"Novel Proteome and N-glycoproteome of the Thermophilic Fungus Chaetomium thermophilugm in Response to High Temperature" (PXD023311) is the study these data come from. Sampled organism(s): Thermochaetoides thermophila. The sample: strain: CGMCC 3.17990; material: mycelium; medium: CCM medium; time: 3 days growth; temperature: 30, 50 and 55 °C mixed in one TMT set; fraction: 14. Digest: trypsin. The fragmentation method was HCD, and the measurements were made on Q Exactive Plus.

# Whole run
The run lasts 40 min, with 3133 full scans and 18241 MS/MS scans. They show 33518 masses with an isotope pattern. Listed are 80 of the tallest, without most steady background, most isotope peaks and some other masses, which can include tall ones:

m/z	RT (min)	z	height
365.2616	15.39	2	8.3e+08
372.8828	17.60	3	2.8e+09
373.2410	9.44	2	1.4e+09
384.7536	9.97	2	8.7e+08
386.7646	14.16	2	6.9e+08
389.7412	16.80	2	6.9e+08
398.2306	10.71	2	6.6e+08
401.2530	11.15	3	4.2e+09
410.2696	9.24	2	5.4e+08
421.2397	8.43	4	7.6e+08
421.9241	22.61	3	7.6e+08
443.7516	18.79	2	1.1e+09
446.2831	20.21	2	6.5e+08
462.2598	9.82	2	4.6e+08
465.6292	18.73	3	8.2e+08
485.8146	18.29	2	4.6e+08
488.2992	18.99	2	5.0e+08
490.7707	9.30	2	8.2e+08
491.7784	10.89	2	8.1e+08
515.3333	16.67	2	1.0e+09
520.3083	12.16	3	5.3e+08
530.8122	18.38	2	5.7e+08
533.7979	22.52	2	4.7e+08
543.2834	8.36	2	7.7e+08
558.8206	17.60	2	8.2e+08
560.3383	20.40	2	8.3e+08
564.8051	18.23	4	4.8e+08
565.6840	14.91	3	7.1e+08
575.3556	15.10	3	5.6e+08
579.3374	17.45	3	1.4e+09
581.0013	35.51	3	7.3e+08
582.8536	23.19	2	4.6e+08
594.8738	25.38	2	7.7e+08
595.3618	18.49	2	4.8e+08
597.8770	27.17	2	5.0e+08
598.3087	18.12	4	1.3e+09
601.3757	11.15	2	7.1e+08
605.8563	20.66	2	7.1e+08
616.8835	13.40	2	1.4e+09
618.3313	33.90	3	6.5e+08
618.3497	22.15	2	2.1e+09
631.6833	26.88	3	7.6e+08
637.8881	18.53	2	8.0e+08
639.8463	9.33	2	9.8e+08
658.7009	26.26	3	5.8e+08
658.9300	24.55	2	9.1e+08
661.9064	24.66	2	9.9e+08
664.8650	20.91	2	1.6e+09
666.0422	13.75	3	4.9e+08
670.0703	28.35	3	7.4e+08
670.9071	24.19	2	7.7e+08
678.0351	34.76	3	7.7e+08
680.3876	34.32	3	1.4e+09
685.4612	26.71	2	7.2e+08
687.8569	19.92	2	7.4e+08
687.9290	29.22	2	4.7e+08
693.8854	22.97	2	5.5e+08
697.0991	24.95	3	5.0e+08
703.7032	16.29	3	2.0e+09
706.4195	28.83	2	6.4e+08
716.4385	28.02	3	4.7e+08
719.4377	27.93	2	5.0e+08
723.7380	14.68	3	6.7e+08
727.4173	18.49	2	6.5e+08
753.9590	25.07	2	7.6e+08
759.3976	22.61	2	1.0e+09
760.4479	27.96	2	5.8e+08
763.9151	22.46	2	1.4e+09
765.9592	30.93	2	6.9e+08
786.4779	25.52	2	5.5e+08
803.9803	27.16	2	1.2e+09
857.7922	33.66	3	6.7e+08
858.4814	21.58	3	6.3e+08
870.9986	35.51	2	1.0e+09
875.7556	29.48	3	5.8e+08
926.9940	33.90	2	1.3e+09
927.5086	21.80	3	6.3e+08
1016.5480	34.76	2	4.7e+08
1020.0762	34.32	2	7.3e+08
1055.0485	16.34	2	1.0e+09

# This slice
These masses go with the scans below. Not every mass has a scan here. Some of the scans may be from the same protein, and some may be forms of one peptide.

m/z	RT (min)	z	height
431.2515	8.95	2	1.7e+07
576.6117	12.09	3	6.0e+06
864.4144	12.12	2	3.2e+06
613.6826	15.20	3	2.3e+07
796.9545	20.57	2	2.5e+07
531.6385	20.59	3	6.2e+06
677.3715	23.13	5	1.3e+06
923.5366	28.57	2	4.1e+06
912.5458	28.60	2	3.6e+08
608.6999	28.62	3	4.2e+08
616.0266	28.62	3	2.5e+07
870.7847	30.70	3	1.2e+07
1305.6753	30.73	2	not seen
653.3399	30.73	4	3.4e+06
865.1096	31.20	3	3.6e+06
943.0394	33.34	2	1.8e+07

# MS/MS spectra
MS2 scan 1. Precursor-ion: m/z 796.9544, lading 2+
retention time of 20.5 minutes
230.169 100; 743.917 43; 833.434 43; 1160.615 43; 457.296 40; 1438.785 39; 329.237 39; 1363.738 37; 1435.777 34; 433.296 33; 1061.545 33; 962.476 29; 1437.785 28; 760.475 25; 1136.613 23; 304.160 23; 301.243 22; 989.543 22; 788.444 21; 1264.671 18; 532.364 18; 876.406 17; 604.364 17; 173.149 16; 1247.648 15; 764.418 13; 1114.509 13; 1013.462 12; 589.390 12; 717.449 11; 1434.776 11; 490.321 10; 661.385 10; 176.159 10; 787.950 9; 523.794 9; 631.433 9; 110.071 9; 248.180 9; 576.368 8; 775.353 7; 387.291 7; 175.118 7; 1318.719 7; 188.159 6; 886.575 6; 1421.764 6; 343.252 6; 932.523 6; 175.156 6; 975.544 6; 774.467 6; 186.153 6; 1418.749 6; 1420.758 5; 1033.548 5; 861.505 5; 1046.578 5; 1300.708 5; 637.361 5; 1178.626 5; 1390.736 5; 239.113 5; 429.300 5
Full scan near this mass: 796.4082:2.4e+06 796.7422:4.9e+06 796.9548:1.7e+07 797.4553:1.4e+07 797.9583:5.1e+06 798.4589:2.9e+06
Proposed sequence: no reliable match

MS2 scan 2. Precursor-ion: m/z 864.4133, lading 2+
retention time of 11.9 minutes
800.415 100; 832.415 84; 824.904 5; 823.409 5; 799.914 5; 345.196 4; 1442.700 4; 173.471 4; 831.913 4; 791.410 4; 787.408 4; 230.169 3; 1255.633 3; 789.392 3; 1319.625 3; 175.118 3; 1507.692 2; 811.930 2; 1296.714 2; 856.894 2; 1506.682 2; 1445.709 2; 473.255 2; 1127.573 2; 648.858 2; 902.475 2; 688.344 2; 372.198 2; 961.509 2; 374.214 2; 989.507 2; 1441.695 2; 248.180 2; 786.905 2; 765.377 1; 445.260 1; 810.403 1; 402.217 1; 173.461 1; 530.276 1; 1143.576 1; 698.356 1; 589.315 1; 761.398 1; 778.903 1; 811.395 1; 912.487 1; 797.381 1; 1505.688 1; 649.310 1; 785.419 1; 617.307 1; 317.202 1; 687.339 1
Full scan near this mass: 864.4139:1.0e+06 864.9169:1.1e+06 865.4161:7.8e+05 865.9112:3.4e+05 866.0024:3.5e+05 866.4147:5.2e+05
Proposed sequence: (+229.16)-DGAGSATLSM(+15.99)AM(+15.99)AGAR, good, 90%
Protein: Malate dehydrogenase (CTHT_0032190, G0S4Z3, Chaetomium thermophilum)
Identified fragments: 175.118 -> y1; 374.214 -> y4; 345.196 -> b1; 402.217 -> b2; 473.255 -> b3; 530.276 -> b4; 617.307 -> b5; 688.344 -> b6; 789.392 -> b7; 902.475 -> b8; 989.507 -> b9; 1319.625 -> y15-CH4SO; 1143.576 -> b11-CH4SO; 317.202 -> a1; 445.260 -> a3; 589.315 -> a5; 761.398 -> a7; 961.509 -> a9; 832.415 -> prec-CH4SO(2+); 230.169 -> intact tag

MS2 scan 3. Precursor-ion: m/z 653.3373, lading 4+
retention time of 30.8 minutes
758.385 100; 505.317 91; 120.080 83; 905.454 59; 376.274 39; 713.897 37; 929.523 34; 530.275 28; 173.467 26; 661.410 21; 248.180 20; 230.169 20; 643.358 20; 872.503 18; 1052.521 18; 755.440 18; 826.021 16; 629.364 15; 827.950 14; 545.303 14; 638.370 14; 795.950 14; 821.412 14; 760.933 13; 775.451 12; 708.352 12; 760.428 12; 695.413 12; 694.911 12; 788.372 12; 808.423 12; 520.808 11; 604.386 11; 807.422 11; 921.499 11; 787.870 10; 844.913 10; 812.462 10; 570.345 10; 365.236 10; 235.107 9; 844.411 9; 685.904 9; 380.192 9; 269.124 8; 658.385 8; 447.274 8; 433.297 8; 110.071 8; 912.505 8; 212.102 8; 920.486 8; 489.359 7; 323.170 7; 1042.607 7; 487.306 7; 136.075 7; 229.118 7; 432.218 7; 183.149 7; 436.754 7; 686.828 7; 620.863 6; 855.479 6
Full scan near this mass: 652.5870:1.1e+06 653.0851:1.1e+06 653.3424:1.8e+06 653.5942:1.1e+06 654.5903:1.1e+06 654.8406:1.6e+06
Proposed sequence: (+229.16)-DQGIDFFSSNVELGPNGVEK(+229.16), firm, 99%
Protein: Malate dehydrogenase (CTHT_0032190, G0S4Z3, Chaetomium thermophilum)
Identified fragments: 376.274 -> y1; 505.317 -> y2; 604.386 -> y3; 661.410 -> y4; 775.451 -> y5; 872.503 -> y6; 436.754 -> y6(2+); 929.523 -> y7; 1042.607 -> y8; 530.275 -> b3; 643.358 -> b4; 758.385 -> b5; 905.454 -> b6; 1052.521 -> b7; 487.306 -> y2-H2O; 855.479 -> y6-NH3; 212.102 -> internal PN; 229.118 -> internal ID; 235.107 -> internal FS; 269.124 -> internal GPN; 120.080 -> F immonium; 230.169 -> intact tag

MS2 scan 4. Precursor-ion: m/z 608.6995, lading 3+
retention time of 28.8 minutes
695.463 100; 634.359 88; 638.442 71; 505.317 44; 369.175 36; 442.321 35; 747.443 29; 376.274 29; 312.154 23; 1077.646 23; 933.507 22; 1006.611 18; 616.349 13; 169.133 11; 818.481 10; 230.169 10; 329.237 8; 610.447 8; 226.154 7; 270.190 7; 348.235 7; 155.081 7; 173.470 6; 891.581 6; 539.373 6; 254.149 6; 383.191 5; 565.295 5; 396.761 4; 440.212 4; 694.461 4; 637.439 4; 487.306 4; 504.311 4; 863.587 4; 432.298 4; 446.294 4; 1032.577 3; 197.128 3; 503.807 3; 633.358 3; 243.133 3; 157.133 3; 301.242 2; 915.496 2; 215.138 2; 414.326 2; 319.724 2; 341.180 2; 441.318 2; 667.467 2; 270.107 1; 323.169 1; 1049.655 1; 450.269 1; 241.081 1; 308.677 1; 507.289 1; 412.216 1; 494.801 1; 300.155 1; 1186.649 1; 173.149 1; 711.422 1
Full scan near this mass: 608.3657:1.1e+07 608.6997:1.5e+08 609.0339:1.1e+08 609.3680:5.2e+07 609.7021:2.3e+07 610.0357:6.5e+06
Proposed sequence: (+229.16)-VLPVGPVDAIEEK(+229.16), firm, 99%
Protein: Malate dehydrogenase (CTHT_0032190, G0S4Z3, Chaetomium thermophilum)
Identified fragments: 376.274 -> y1; 505.317 -> y2; 634.359 -> y3; 747.443 -> y4; 818.481 -> y5; 933.507 -> y6; 1032.577 -> y7; 1186.649 -> y9; 329.237 -> b1; 442.321 -> b2; 539.373 -> b3; 638.442 -> b4; 695.463 -> b5; 891.581 -> b7; 1006.611 -> b8; 1077.646 -> b9; 487.306 -> y2-H2O; 616.349 -> y3-H2O; 308.677 -> y3-H2O(2+); 915.496 -> y6-H2O; 301.242 -> a1; 414.326 -> a2; 610.447 -> a4; 667.467 -> a5; 863.587 -> a7; 1049.655 -> a9; 155.081 -> internal GP; 169.133 -> internal PV-CO; 197.128 -> internal PV; 215.138 -> internal IE-CO; 243.133 -> internal IE; 254.149 -> internal PVG; 300.155 -> internal DAI; 312.154 -> internal PVD; 369.175 -> internal GPVD; 383.191 -> internal PVDA; 450.269 -> internal PVGPV; 565.295 -> internal PVGPVD; 230.169 -> intact tag

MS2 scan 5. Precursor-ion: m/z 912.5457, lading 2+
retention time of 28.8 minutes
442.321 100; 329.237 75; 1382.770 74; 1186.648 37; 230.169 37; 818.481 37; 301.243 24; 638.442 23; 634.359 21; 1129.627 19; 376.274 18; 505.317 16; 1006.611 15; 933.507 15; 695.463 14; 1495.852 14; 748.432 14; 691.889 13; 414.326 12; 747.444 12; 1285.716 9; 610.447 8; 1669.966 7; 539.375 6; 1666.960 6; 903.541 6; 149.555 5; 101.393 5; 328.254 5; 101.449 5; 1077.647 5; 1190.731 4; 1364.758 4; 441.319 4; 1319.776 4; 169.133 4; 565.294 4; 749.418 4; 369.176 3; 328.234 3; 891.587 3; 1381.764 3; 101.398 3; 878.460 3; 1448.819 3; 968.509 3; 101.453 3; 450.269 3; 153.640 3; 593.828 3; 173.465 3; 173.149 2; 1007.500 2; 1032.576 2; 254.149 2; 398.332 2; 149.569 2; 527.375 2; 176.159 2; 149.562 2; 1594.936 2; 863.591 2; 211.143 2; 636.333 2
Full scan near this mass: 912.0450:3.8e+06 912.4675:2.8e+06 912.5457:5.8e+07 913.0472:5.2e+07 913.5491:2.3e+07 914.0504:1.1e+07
The same neutral mass as scan 4, in a different charge state and at about the same time. The peaks in common include scan 4's y1, y2, y3, y4, y5, y6, y7 and y9.
Proposed sequence: (+229.16)-VLPVGPVDAIEEK(+229.16), firm, 99%
Protein: Malate dehydrogenase (CTHT_0032190, G0S4Z3, Chaetomium thermophilum)
Identified fragments: 376.274 -> y1; 505.317 -> y2; 634.359 -> y3; 747.444 -> y4; 818.481 -> y5; 933.507 -> y6; 1032.576 -> y7; 1129.627 -> y8; 1186.648 -> y9; 593.828 -> y9(2+); 1285.716 -> y10; 1382.770 -> y11; 691.889 -> y11(2+); 1495.852 -> y12; 748.432 -> y12(2+); 329.237 -> b1; 442.321 -> b2; 539.375 -> b3; 638.442 -> b4; 695.463 -> b5; 891.587 -> b7; 1006.611 -> b8; 1077.647 -> b9; 1190.731 -> b10; 1319.776 -> b11; 1448.819 -> b12; 1364.758 -> y11-H2O; 301.243 -> a1; 414.326 -> a2; 610.447 -> a4; 863.591 -> a7; 903.541 -> prec-H2O(2+); 211.143 -> internal LP; 254.149 -> internal PVG; 369.176 -> internal GPVD; 450.269 -> internal PVGPV; 565.294 -> internal PVGPVD; 230.169 -> intact tag

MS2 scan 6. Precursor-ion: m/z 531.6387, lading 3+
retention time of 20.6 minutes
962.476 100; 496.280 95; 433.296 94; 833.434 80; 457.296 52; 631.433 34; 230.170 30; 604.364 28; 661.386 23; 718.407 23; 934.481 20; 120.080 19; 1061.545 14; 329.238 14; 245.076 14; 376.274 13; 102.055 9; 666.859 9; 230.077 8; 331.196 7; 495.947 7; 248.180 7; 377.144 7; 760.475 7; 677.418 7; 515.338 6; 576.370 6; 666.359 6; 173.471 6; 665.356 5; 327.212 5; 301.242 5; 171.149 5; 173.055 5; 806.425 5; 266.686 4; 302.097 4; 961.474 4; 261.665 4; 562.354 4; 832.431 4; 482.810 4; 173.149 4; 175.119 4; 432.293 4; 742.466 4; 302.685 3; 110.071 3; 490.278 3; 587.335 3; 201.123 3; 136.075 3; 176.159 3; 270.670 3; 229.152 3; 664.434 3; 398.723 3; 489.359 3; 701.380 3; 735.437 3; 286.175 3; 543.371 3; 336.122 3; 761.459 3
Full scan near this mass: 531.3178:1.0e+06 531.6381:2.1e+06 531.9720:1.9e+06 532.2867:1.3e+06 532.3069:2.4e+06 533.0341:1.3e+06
Proposed sequence: no reliable match

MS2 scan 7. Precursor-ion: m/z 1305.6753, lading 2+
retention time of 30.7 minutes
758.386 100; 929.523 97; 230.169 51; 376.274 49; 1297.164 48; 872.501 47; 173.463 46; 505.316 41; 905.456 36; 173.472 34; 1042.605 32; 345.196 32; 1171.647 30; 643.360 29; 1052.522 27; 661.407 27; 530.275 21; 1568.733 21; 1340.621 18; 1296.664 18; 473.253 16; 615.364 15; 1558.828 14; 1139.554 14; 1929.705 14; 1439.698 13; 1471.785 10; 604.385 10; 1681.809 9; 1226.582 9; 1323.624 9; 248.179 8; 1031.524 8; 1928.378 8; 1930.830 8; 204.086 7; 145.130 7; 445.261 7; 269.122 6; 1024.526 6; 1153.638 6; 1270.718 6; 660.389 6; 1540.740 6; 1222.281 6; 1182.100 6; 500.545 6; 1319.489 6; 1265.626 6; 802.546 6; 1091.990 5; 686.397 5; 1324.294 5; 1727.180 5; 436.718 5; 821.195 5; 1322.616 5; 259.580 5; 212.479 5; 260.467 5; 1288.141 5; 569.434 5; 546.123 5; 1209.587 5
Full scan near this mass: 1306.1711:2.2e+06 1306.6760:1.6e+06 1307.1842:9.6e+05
Same neutral mass as scan 3, at another charge and at about the same time. The peaks in common include scan 3's b7, y1, y2, y3, y4, y6, y7 and y8.
Proposed sequence: (+229.16)-DQGIDFFSSNVELGPNGVEK(+229.16), firm, 99%
Protein: Malate dehydrogenase (CTHT_0032190, G0S4Z3, Chaetomium thermophilum)
Identified fragments: 376.274 -> y1; 505.316 -> y2; 604.385 -> y3; 661.407 -> y4; 872.501 -> y6; 929.523 -> y7; 1042.605 -> y8; 1171.647 -> y9; 1270.718 -> y10; 1471.785 -> y12; 1558.828 -> y13; 345.196 -> b1; 473.253 -> b2; 530.275 -> b3; 643.360 -> b4; 758.386 -> b5; 905.456 -> b6; 1052.522 -> b7; 1139.554 -> b8; 1226.582 -> b9; 1340.621 -> b10; 1439.698 -> b11; 1568.733 -> b12; 1681.809 -> b13; 1153.638 -> y9-H2O; 1322.616 -> b10-H2O; 445.261 -> a2; 615.364 -> a4; 1024.526 -> a7; 1540.740 -> a12; 1296.664 -> prec-H2O(2+); 1297.164 -> prec-NH3(2+); 269.122 -> internal GPN; 230.169 -> intact tag

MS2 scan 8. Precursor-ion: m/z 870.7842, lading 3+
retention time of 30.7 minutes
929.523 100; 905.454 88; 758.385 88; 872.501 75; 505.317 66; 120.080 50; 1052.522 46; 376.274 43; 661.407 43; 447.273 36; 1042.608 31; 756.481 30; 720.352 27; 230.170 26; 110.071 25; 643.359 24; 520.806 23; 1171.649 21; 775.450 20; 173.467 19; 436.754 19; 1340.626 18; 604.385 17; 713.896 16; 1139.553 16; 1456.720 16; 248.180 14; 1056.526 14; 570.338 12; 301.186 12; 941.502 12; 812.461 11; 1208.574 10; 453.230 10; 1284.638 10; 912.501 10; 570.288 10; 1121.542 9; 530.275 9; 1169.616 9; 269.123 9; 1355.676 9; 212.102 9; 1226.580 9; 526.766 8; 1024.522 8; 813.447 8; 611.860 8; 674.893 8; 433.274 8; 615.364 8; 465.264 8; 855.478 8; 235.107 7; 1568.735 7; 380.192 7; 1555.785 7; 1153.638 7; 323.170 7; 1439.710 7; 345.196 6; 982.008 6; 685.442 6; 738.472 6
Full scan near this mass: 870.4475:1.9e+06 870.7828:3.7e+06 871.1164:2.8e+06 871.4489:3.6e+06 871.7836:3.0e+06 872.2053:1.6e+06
Same neutral mass as scan 7, at another charge and at about the same time. Shared peaks include that scan's y1, y2, y3, y4, y6, y7, y8 and y9.
Proposed sequence: (+229.16)-DQGIDFFSSNVELGPNGVEK(+229.16), firm, 99%
Protein: Malate dehydrogenase (CTHT_0032190, G0S4Z3, Chaetomium thermophilum)
Identified fragments: 376.274 -> y1; 505.317 -> y2; 604.385 -> y3; 661.407 -> y4; 775.450 -> y5; 872.501 -> y6; 436.754 -> y6(2+); 929.523 -> y7; 465.264 -> y7(2+); 1042.608 -> y8; 1171.649 -> y9; 345.196 -> b1; 530.275 -> b3; 643.359 -> b4; 758.385 -> b5; 905.454 -> b6; 1052.522 -> b7; 1139.553 -> b8; 1226.580 -> b9; 1340.626 -> b10; 1568.735 -> b12; 855.478 -> y6-NH3; 912.501 -> y7-NH3; 1153.638 -> y9-H2O; 1121.542 -> b8-H2O; 1208.574 -> b9-H2O; 615.364 -> a4; 1024.522 -> a7; 212.102 -> internal PN; 235.107 -> internal FS; 269.123 -> internal GPN; 120.080 -> F immonium; 230.170 -> intact tag

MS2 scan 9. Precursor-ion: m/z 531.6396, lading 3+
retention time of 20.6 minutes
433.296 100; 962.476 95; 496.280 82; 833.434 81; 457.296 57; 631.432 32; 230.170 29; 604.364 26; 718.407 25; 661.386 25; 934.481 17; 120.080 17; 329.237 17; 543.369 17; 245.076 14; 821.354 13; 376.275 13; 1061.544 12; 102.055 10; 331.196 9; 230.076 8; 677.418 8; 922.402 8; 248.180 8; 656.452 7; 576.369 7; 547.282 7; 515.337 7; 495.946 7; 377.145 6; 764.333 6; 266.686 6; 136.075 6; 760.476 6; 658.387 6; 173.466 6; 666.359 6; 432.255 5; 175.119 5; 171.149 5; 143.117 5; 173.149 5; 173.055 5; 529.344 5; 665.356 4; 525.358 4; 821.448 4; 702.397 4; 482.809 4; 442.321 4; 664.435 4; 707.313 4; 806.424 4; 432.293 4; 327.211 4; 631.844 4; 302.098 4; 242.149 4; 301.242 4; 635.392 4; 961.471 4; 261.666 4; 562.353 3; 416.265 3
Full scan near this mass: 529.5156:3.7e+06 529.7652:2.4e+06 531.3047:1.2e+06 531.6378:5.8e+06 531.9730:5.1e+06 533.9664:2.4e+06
Proposed sequence: unidentified

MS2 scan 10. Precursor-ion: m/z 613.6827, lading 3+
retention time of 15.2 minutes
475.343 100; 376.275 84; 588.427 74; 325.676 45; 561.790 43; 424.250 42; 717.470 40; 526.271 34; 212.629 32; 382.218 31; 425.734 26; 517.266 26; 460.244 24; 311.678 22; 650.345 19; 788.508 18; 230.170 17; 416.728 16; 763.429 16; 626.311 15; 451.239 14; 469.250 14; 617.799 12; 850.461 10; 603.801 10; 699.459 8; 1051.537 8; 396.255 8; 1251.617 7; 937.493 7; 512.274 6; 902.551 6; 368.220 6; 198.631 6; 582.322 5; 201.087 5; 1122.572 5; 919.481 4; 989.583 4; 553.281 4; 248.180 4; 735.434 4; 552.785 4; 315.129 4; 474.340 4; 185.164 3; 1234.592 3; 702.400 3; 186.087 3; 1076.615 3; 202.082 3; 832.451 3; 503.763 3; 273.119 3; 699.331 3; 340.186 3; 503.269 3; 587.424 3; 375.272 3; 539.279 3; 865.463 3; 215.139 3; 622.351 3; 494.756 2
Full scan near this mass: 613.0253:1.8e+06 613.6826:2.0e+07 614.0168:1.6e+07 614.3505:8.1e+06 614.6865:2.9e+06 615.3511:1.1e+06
Proposed sequence: (+229.16)-H(+57.02)PELSSNAELVK(+229.16), good, 90%
Protein: Malate dehydrogenase (CTHT_0032190, G0S4Z3, Chaetomium thermophilum)
Identified fragments: 376.275 -> y1; 475.343 -> y2; 588.427 -> y3; 717.470 -> y4; 788.508 -> y5; 902.551 -> y6; 989.583 -> y7; 1076.615 -> y8; 424.250 -> b1; 212.629 -> b1(2+); 650.345 -> b3; 325.676 -> b3(2+); 763.429 -> b4; 382.218 -> b4(2+); 850.461 -> b5; 425.734 -> b5(2+); 937.493 -> b6; 469.250 -> b6(2+); 1051.537 -> b7; 526.271 -> b7(2+); 1122.572 -> b8; 561.790 -> b8(2+); 1251.617 -> b9; 626.311 -> b9(2+); 699.459 -> y4-H2O; 832.451 -> b5-H2O; 416.728 -> b5-H2O(2+); 919.481 -> b6-H2O; 460.244 -> b6-H2O(2+); 517.266 -> b7-H2O(2+); 552.785 -> b8-H2O(2+); 553.281 -> b8-NH3(2+); 1234.592 -> b9-NH3; 617.799 -> b9-NH3(2+); 396.255 -> a1; 622.351 -> a3; 735.434 -> a4; 186.087 -> internal NA; 201.087 -> internal AE; 202.082 -> internal SN; 273.119 -> internal SNA; 315.129 -> internal NAE; 340.186 -> internal PEL; 230.170 -> intact tag

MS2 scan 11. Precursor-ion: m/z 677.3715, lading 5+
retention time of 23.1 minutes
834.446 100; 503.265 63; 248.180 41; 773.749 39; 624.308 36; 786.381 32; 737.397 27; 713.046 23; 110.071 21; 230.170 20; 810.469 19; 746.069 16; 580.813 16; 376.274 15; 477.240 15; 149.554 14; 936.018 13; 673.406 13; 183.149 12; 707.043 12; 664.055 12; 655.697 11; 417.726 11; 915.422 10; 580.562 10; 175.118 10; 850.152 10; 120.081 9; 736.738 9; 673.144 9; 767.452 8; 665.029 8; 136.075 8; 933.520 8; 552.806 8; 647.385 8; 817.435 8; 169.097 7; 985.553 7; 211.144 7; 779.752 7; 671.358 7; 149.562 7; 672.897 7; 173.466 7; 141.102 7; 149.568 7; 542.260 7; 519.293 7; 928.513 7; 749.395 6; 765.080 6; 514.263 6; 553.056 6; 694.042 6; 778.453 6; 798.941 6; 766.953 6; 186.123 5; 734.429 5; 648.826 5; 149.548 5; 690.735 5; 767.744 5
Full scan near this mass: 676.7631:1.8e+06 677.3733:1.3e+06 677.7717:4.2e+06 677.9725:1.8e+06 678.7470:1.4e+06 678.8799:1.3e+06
Proposed sequence: (+229.16)-GTDPADEK(+229.16)ITVVGGH(+57.02)SGVTIVPLFSQSR, tentative, 45%; else other, tentative, 55%
Protein: Malate dehydrogenase (CTHT_0032190, G0S4Z3, Chaetomium thermophilum), if the peptide is right
Identified fragments: 175.118 -> y1; 477.240 -> y4; 624.308 -> y5; 737.397 -> y6; 834.446 -> y7; 417.726 -> y7(2+); 933.520 -> y8; 928.513 -> y24(3+); 503.265 -> b3; 671.358 -> b5; 786.381 -> b6; 915.422 -> b7; 665.029 -> b15(3+); 694.042 -> b16(3+); 713.046 -> b17(3+); 746.069 -> b18(3+); 779.752 -> b19(3+); 141.102 -> internal PA-CO; 169.097 -> internal PA; 183.149 -> internal PL-CO; 211.144 -> internal PL; 110.071 -> H immonium; 120.081 -> F immonium; 230.170 -> intact tag

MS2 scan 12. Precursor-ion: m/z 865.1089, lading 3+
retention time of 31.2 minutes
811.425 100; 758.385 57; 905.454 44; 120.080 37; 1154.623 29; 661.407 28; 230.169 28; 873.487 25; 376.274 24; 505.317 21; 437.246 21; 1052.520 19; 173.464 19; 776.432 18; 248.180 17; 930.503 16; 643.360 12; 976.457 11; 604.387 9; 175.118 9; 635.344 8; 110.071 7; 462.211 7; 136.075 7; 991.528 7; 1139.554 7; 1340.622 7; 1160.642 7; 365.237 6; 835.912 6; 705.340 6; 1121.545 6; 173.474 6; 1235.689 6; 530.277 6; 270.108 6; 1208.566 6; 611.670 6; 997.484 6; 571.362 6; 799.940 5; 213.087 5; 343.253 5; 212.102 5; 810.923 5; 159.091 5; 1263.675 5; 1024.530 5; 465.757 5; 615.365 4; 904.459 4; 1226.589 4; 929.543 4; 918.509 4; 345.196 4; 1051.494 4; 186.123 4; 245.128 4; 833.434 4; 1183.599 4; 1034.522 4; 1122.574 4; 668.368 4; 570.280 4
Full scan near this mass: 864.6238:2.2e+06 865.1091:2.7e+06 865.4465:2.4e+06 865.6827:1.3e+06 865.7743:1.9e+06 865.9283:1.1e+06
Relative to scan 3, the neutral mass is about 17.02 Da lighter. The peaks in common include that scan's b4, b5, b6, b7, y1, y2, y3 and y4.
Proposed sequence: (+229.16)-DQGIDFFSSNVELGPN(-17.03)GVEK(+229.16), fair, 65%; else other, speculative, 35%
Protein: Malate dehydrogenase (CTHT_0032190, G0S4Z3, Chaetomium thermophilum), if the peptide is right
Identified fragments: 376.274 -> y1; 505.317 -> y2; 604.387 -> y3; 661.407 -> y4; 1154.623 -> y9; 345.196 -> b1; 530.277 -> b3; 643.360 -> b4; 758.385 -> b5; 905.454 -> b6; 1052.520 -> b7; 1139.554 -> b8; 1226.589 -> b9; 1340.622 -> b10; 1235.689 -> y10-H2O; 1121.545 -> b8-H2O; 1208.566 -> b9-H2O; 615.365 -> a4; 1024.530 -> a7; 120.080 -> F immonium; 230.169 -> intact tag

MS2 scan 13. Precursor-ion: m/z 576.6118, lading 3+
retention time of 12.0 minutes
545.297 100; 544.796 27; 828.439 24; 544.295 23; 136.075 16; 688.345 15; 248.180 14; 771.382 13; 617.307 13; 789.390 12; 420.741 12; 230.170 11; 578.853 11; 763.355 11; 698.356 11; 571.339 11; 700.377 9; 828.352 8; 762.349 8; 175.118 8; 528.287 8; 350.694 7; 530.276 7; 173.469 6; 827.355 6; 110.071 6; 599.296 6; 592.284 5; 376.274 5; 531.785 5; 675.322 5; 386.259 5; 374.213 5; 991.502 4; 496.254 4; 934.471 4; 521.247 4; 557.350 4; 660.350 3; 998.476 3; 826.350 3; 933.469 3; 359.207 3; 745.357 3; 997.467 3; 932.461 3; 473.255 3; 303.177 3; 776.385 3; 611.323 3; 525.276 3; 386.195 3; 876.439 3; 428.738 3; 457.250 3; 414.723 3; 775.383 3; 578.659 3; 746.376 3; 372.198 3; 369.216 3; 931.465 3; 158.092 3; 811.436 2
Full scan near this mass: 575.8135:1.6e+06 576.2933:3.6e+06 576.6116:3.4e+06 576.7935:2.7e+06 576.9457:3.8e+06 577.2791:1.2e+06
The same neutral mass as scan 2, at another charge and at about the same time. The peaks in common include scan 2's b3, b4, b5, b6, b7, y1 and y4.
Proposed sequence: (+229.16)-DGAGSATLSM(+15.99)AM(+15.99)AGAR, firm, 99%
Protein: Malate dehydrogenase (CTHT_0032190, G0S4Z3, Chaetomium thermophilum)
Identified fragments: 175.118 -> y1; 303.177 -> y3; 374.213 -> y4; 521.247 -> y5; 592.284 -> y6; 826.350 -> y8; 473.255 -> b3; 530.276 -> b4; 617.307 -> b5; 688.345 -> b6; 789.390 -> b7; 158.092 -> y1-NH3; 457.250 -> y5-CH4SO; 528.287 -> y6-CH4SO; 675.322 -> y7-CH4SO; 762.349 -> y8-CH4SO; 599.296 -> b5-H2O; 771.382 -> b7-H2O; 660.350 -> a6; 230.170 -> intact tag

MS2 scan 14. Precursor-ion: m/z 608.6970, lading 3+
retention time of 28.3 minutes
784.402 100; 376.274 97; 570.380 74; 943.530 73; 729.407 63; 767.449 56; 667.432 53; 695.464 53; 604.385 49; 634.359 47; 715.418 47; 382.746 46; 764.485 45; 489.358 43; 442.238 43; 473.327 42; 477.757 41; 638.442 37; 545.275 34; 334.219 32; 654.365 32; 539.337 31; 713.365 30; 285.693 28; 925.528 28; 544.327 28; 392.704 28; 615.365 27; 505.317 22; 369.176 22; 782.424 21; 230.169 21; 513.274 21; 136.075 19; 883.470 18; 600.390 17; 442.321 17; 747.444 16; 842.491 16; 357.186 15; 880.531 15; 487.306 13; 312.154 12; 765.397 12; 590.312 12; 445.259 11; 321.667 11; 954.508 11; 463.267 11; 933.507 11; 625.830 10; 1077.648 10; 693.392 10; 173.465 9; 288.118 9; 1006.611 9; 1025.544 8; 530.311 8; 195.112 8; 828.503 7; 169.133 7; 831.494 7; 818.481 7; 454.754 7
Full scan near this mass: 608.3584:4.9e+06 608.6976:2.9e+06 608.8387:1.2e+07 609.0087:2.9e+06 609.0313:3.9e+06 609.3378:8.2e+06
Same precursor as scan 4. Shared peaks include scan 4's b8, b9, y1, y2, y3, y4, y5 and y6.
Proposed sequence: (+229.16)-VLPVGPVDAIEEK(+229.16), firm, 99%
Protein: Malate dehydrogenase (CTHT_0032190, G0S4Z3, Chaetomium thermophilum)
Identified fragments: 376.274 -> y1; 505.317 -> y2; 634.359 -> y3; 747.444 -> y4; 818.481 -> y5; 933.507 -> y6; 442.321 -> b2; 638.442 -> b4; 695.464 -> b5; 1006.611 -> b8; 1077.648 -> b9; 487.306 -> y2-H2O; 230.169 -> intact tag
Probable co-eluting peptide: (+229.16)-EADPAAVAAATAASELPPPPK(+229.16) [z=4] - 473.327 -> y2; 545.275 -> b3; 570.380 -> y3; 667.432 -> y4; 713.365 -> b5; 764.485 -> y5; 784.402 -> b6; 883.470 -> b7; 954.508 -> b8; 1025.544 -> b9

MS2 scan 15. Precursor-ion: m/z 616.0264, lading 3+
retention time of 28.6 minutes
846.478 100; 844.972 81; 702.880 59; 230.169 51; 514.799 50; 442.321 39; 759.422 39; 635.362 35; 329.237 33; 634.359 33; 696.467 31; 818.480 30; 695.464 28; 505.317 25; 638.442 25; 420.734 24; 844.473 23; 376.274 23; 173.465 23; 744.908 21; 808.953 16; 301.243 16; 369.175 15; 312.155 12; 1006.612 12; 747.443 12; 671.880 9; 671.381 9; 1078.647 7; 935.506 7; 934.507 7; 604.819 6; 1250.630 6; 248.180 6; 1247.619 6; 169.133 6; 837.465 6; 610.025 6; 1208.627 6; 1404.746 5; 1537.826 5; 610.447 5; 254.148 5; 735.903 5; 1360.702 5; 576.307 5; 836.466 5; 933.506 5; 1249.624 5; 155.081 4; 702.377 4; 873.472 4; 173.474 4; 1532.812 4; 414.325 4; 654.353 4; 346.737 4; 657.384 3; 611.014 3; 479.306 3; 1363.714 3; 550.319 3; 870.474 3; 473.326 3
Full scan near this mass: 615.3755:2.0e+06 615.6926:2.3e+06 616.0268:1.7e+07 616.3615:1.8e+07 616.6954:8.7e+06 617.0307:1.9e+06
Against scan 5, the neutral mass is about 21.98 Da heavier. Shared peaks include scan 5's b2, b4, b5, y1, y2, y3, y4 and y5. Shifted by that mass, divided by the ion's charge: that scan's y9 to 1208.627, y9(2+) to 604.819, y11 to 1404.746, y11(2+) to 702.880, y12(2+) to 759.422.
Proposed sequence: (+229.16)-VLPVGPVDAIEEK(+229.16), carrying a sodium ion in place of a proton (+21.982 Da) at an undetermined site, good, 90%
Protein: Malate dehydrogenase (CTHT_0032190, G0S4Z3, Chaetomium thermophilum)
Identified fragments: 376.274 -> y1; 505.317 -> y2; 634.359 -> y3; 747.443 -> y4; 818.480 -> y5; 576.307 -> y8(2+); 1208.627 -> y9; 604.819 -> y9(2+); 654.353 -> y10(2+); 1404.746 -> y11; 702.880 -> y11(2+); 759.422 -> y12(2+); 329.237 -> b1; 442.321 -> b2; 638.442 -> b4; 695.464 -> b5; 301.243 -> a1; 414.325 -> a2; 610.447 -> a4; 610.025 -> prec-H2O(3+); 254.148 -> internal PVG; 230.169 -> intact tag

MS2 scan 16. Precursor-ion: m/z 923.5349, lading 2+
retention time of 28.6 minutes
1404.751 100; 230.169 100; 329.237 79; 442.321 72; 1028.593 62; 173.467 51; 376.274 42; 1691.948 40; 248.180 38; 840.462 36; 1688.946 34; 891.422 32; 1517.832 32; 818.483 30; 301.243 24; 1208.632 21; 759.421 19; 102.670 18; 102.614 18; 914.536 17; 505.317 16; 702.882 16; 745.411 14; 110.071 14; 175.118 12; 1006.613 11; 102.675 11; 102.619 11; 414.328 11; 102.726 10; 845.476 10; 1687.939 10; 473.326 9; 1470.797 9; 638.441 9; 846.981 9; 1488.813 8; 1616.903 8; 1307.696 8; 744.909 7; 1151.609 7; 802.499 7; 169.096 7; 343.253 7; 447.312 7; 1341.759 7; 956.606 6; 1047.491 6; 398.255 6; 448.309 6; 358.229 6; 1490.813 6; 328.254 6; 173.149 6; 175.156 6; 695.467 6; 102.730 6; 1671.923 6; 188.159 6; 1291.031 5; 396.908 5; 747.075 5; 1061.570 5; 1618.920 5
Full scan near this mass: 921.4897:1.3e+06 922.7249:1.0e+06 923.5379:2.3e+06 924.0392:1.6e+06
Same neutral mass as scan 15, in a different charge state and at about the same time. Shared peaks include scan 15's b5, y1, y2, y5, y9, y11, y11(2+) and y12(2+).
Proposed sequence: (+229.16)-VLPVGPVDAIEEK(+229.16) and a sodium ion in place of a proton (+21.982 Da), position not fixed by the fragments, good, 90%
Protein: Malate dehydrogenase (CTHT_0032190, G0S4Z3, Chaetomium thermophilum)
Identified fragments: 376.274 -> y1; 505.317 -> y2; 818.483 -> y5; 1151.609 -> y8; 1208.632 -> y9; 1307.696 -> y10; 1404.751 -> y11; 702.882 -> y11(2+); 1517.832 -> y12; 759.421 -> y12(2+); 329.237 -> b1; 442.321 -> b2; 638.441 -> b4; 695.467 -> b5; 1028.593 -> b8; 1341.759 -> b11; 1470.797 -> b12; 301.243 -> a1; 414.328 -> a2; 914.536 -> prec-H2O(2+); 230.169 -> intact tag

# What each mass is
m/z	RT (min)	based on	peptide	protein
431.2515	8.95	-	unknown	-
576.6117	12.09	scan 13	(+229.16)-DGAGSATLSM(+15.99)AM(+15.99)AGAR	Malate dehydrogenase (G0S4Z3)
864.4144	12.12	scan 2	(+229.16)-DGAGSATLSM(+15.99)AM(+15.99)AGAR	Malate dehydrogenase (G0S4Z3)
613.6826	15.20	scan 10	(+229.16)-H(+57.02)PELSSNAELVK(+229.16)	Malate dehydrogenase (G0S4Z3)
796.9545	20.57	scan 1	unknown	-
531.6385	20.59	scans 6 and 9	unknown	-
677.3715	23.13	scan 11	(+229.16)-GTDPADEK(+229.16)ITVVGGH(+57.02)SGVTIVPLFSQSR (only a guess)	Malate dehydrogenase (G0S4Z3), if the peptide is right
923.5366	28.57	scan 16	(+229.16)-VLPVGPVDAIEEK(+229.16), carrying a sodium ion in place of a proton (+21.982 Da) at an undetermined site	Malate dehydrogenase (G0S4Z3)
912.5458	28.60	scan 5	(+229.16)-VLPVGPVDAIEEK(+229.16)	Malate dehydrogenase (G0S4Z3)
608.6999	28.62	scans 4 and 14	(+229.16)-VLPVGPVDAIEEK(+229.16)	Malate dehydrogenase (G0S4Z3)
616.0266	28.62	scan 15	(+229.16)-VLPVGPVDAIEEK(+229.16), carrying a sodium ion in place of a proton (+21.982 Da) at an undetermined site	Malate dehydrogenase (G0S4Z3)
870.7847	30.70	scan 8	(+229.16)-DQGIDFFSSNVELGPNGVEK(+229.16)	Malate dehydrogenase (G0S4Z3)
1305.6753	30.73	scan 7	(+229.16)-DQGIDFFSSNVELGPNGVEK(+229.16)	Malate dehydrogenase (G0S4Z3)
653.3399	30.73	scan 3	(+229.16)-DQGIDFFSSNVELGPNGVEK(+229.16)	Malate dehydrogenase (G0S4Z3)
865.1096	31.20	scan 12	(+229.16)-DQGIDFFSSNVELGPN(-17.03)GVEK(+229.16) (uncertain)	Malate dehydrogenase (G0S4Z3), if the peptide is right
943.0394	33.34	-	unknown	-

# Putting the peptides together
- Scans 2, 3, 4, 5, 7, 8, 10, 13, 14, 15 and 16: 4 peptides of Malate dehydrogenase (CTHT_0032190, G0S4Z3, Chaetomium thermophilum). These scans cover residues 210-221, 235-250 and 278-310 of its 336 residues. Scans 11 and 12 may belong here too.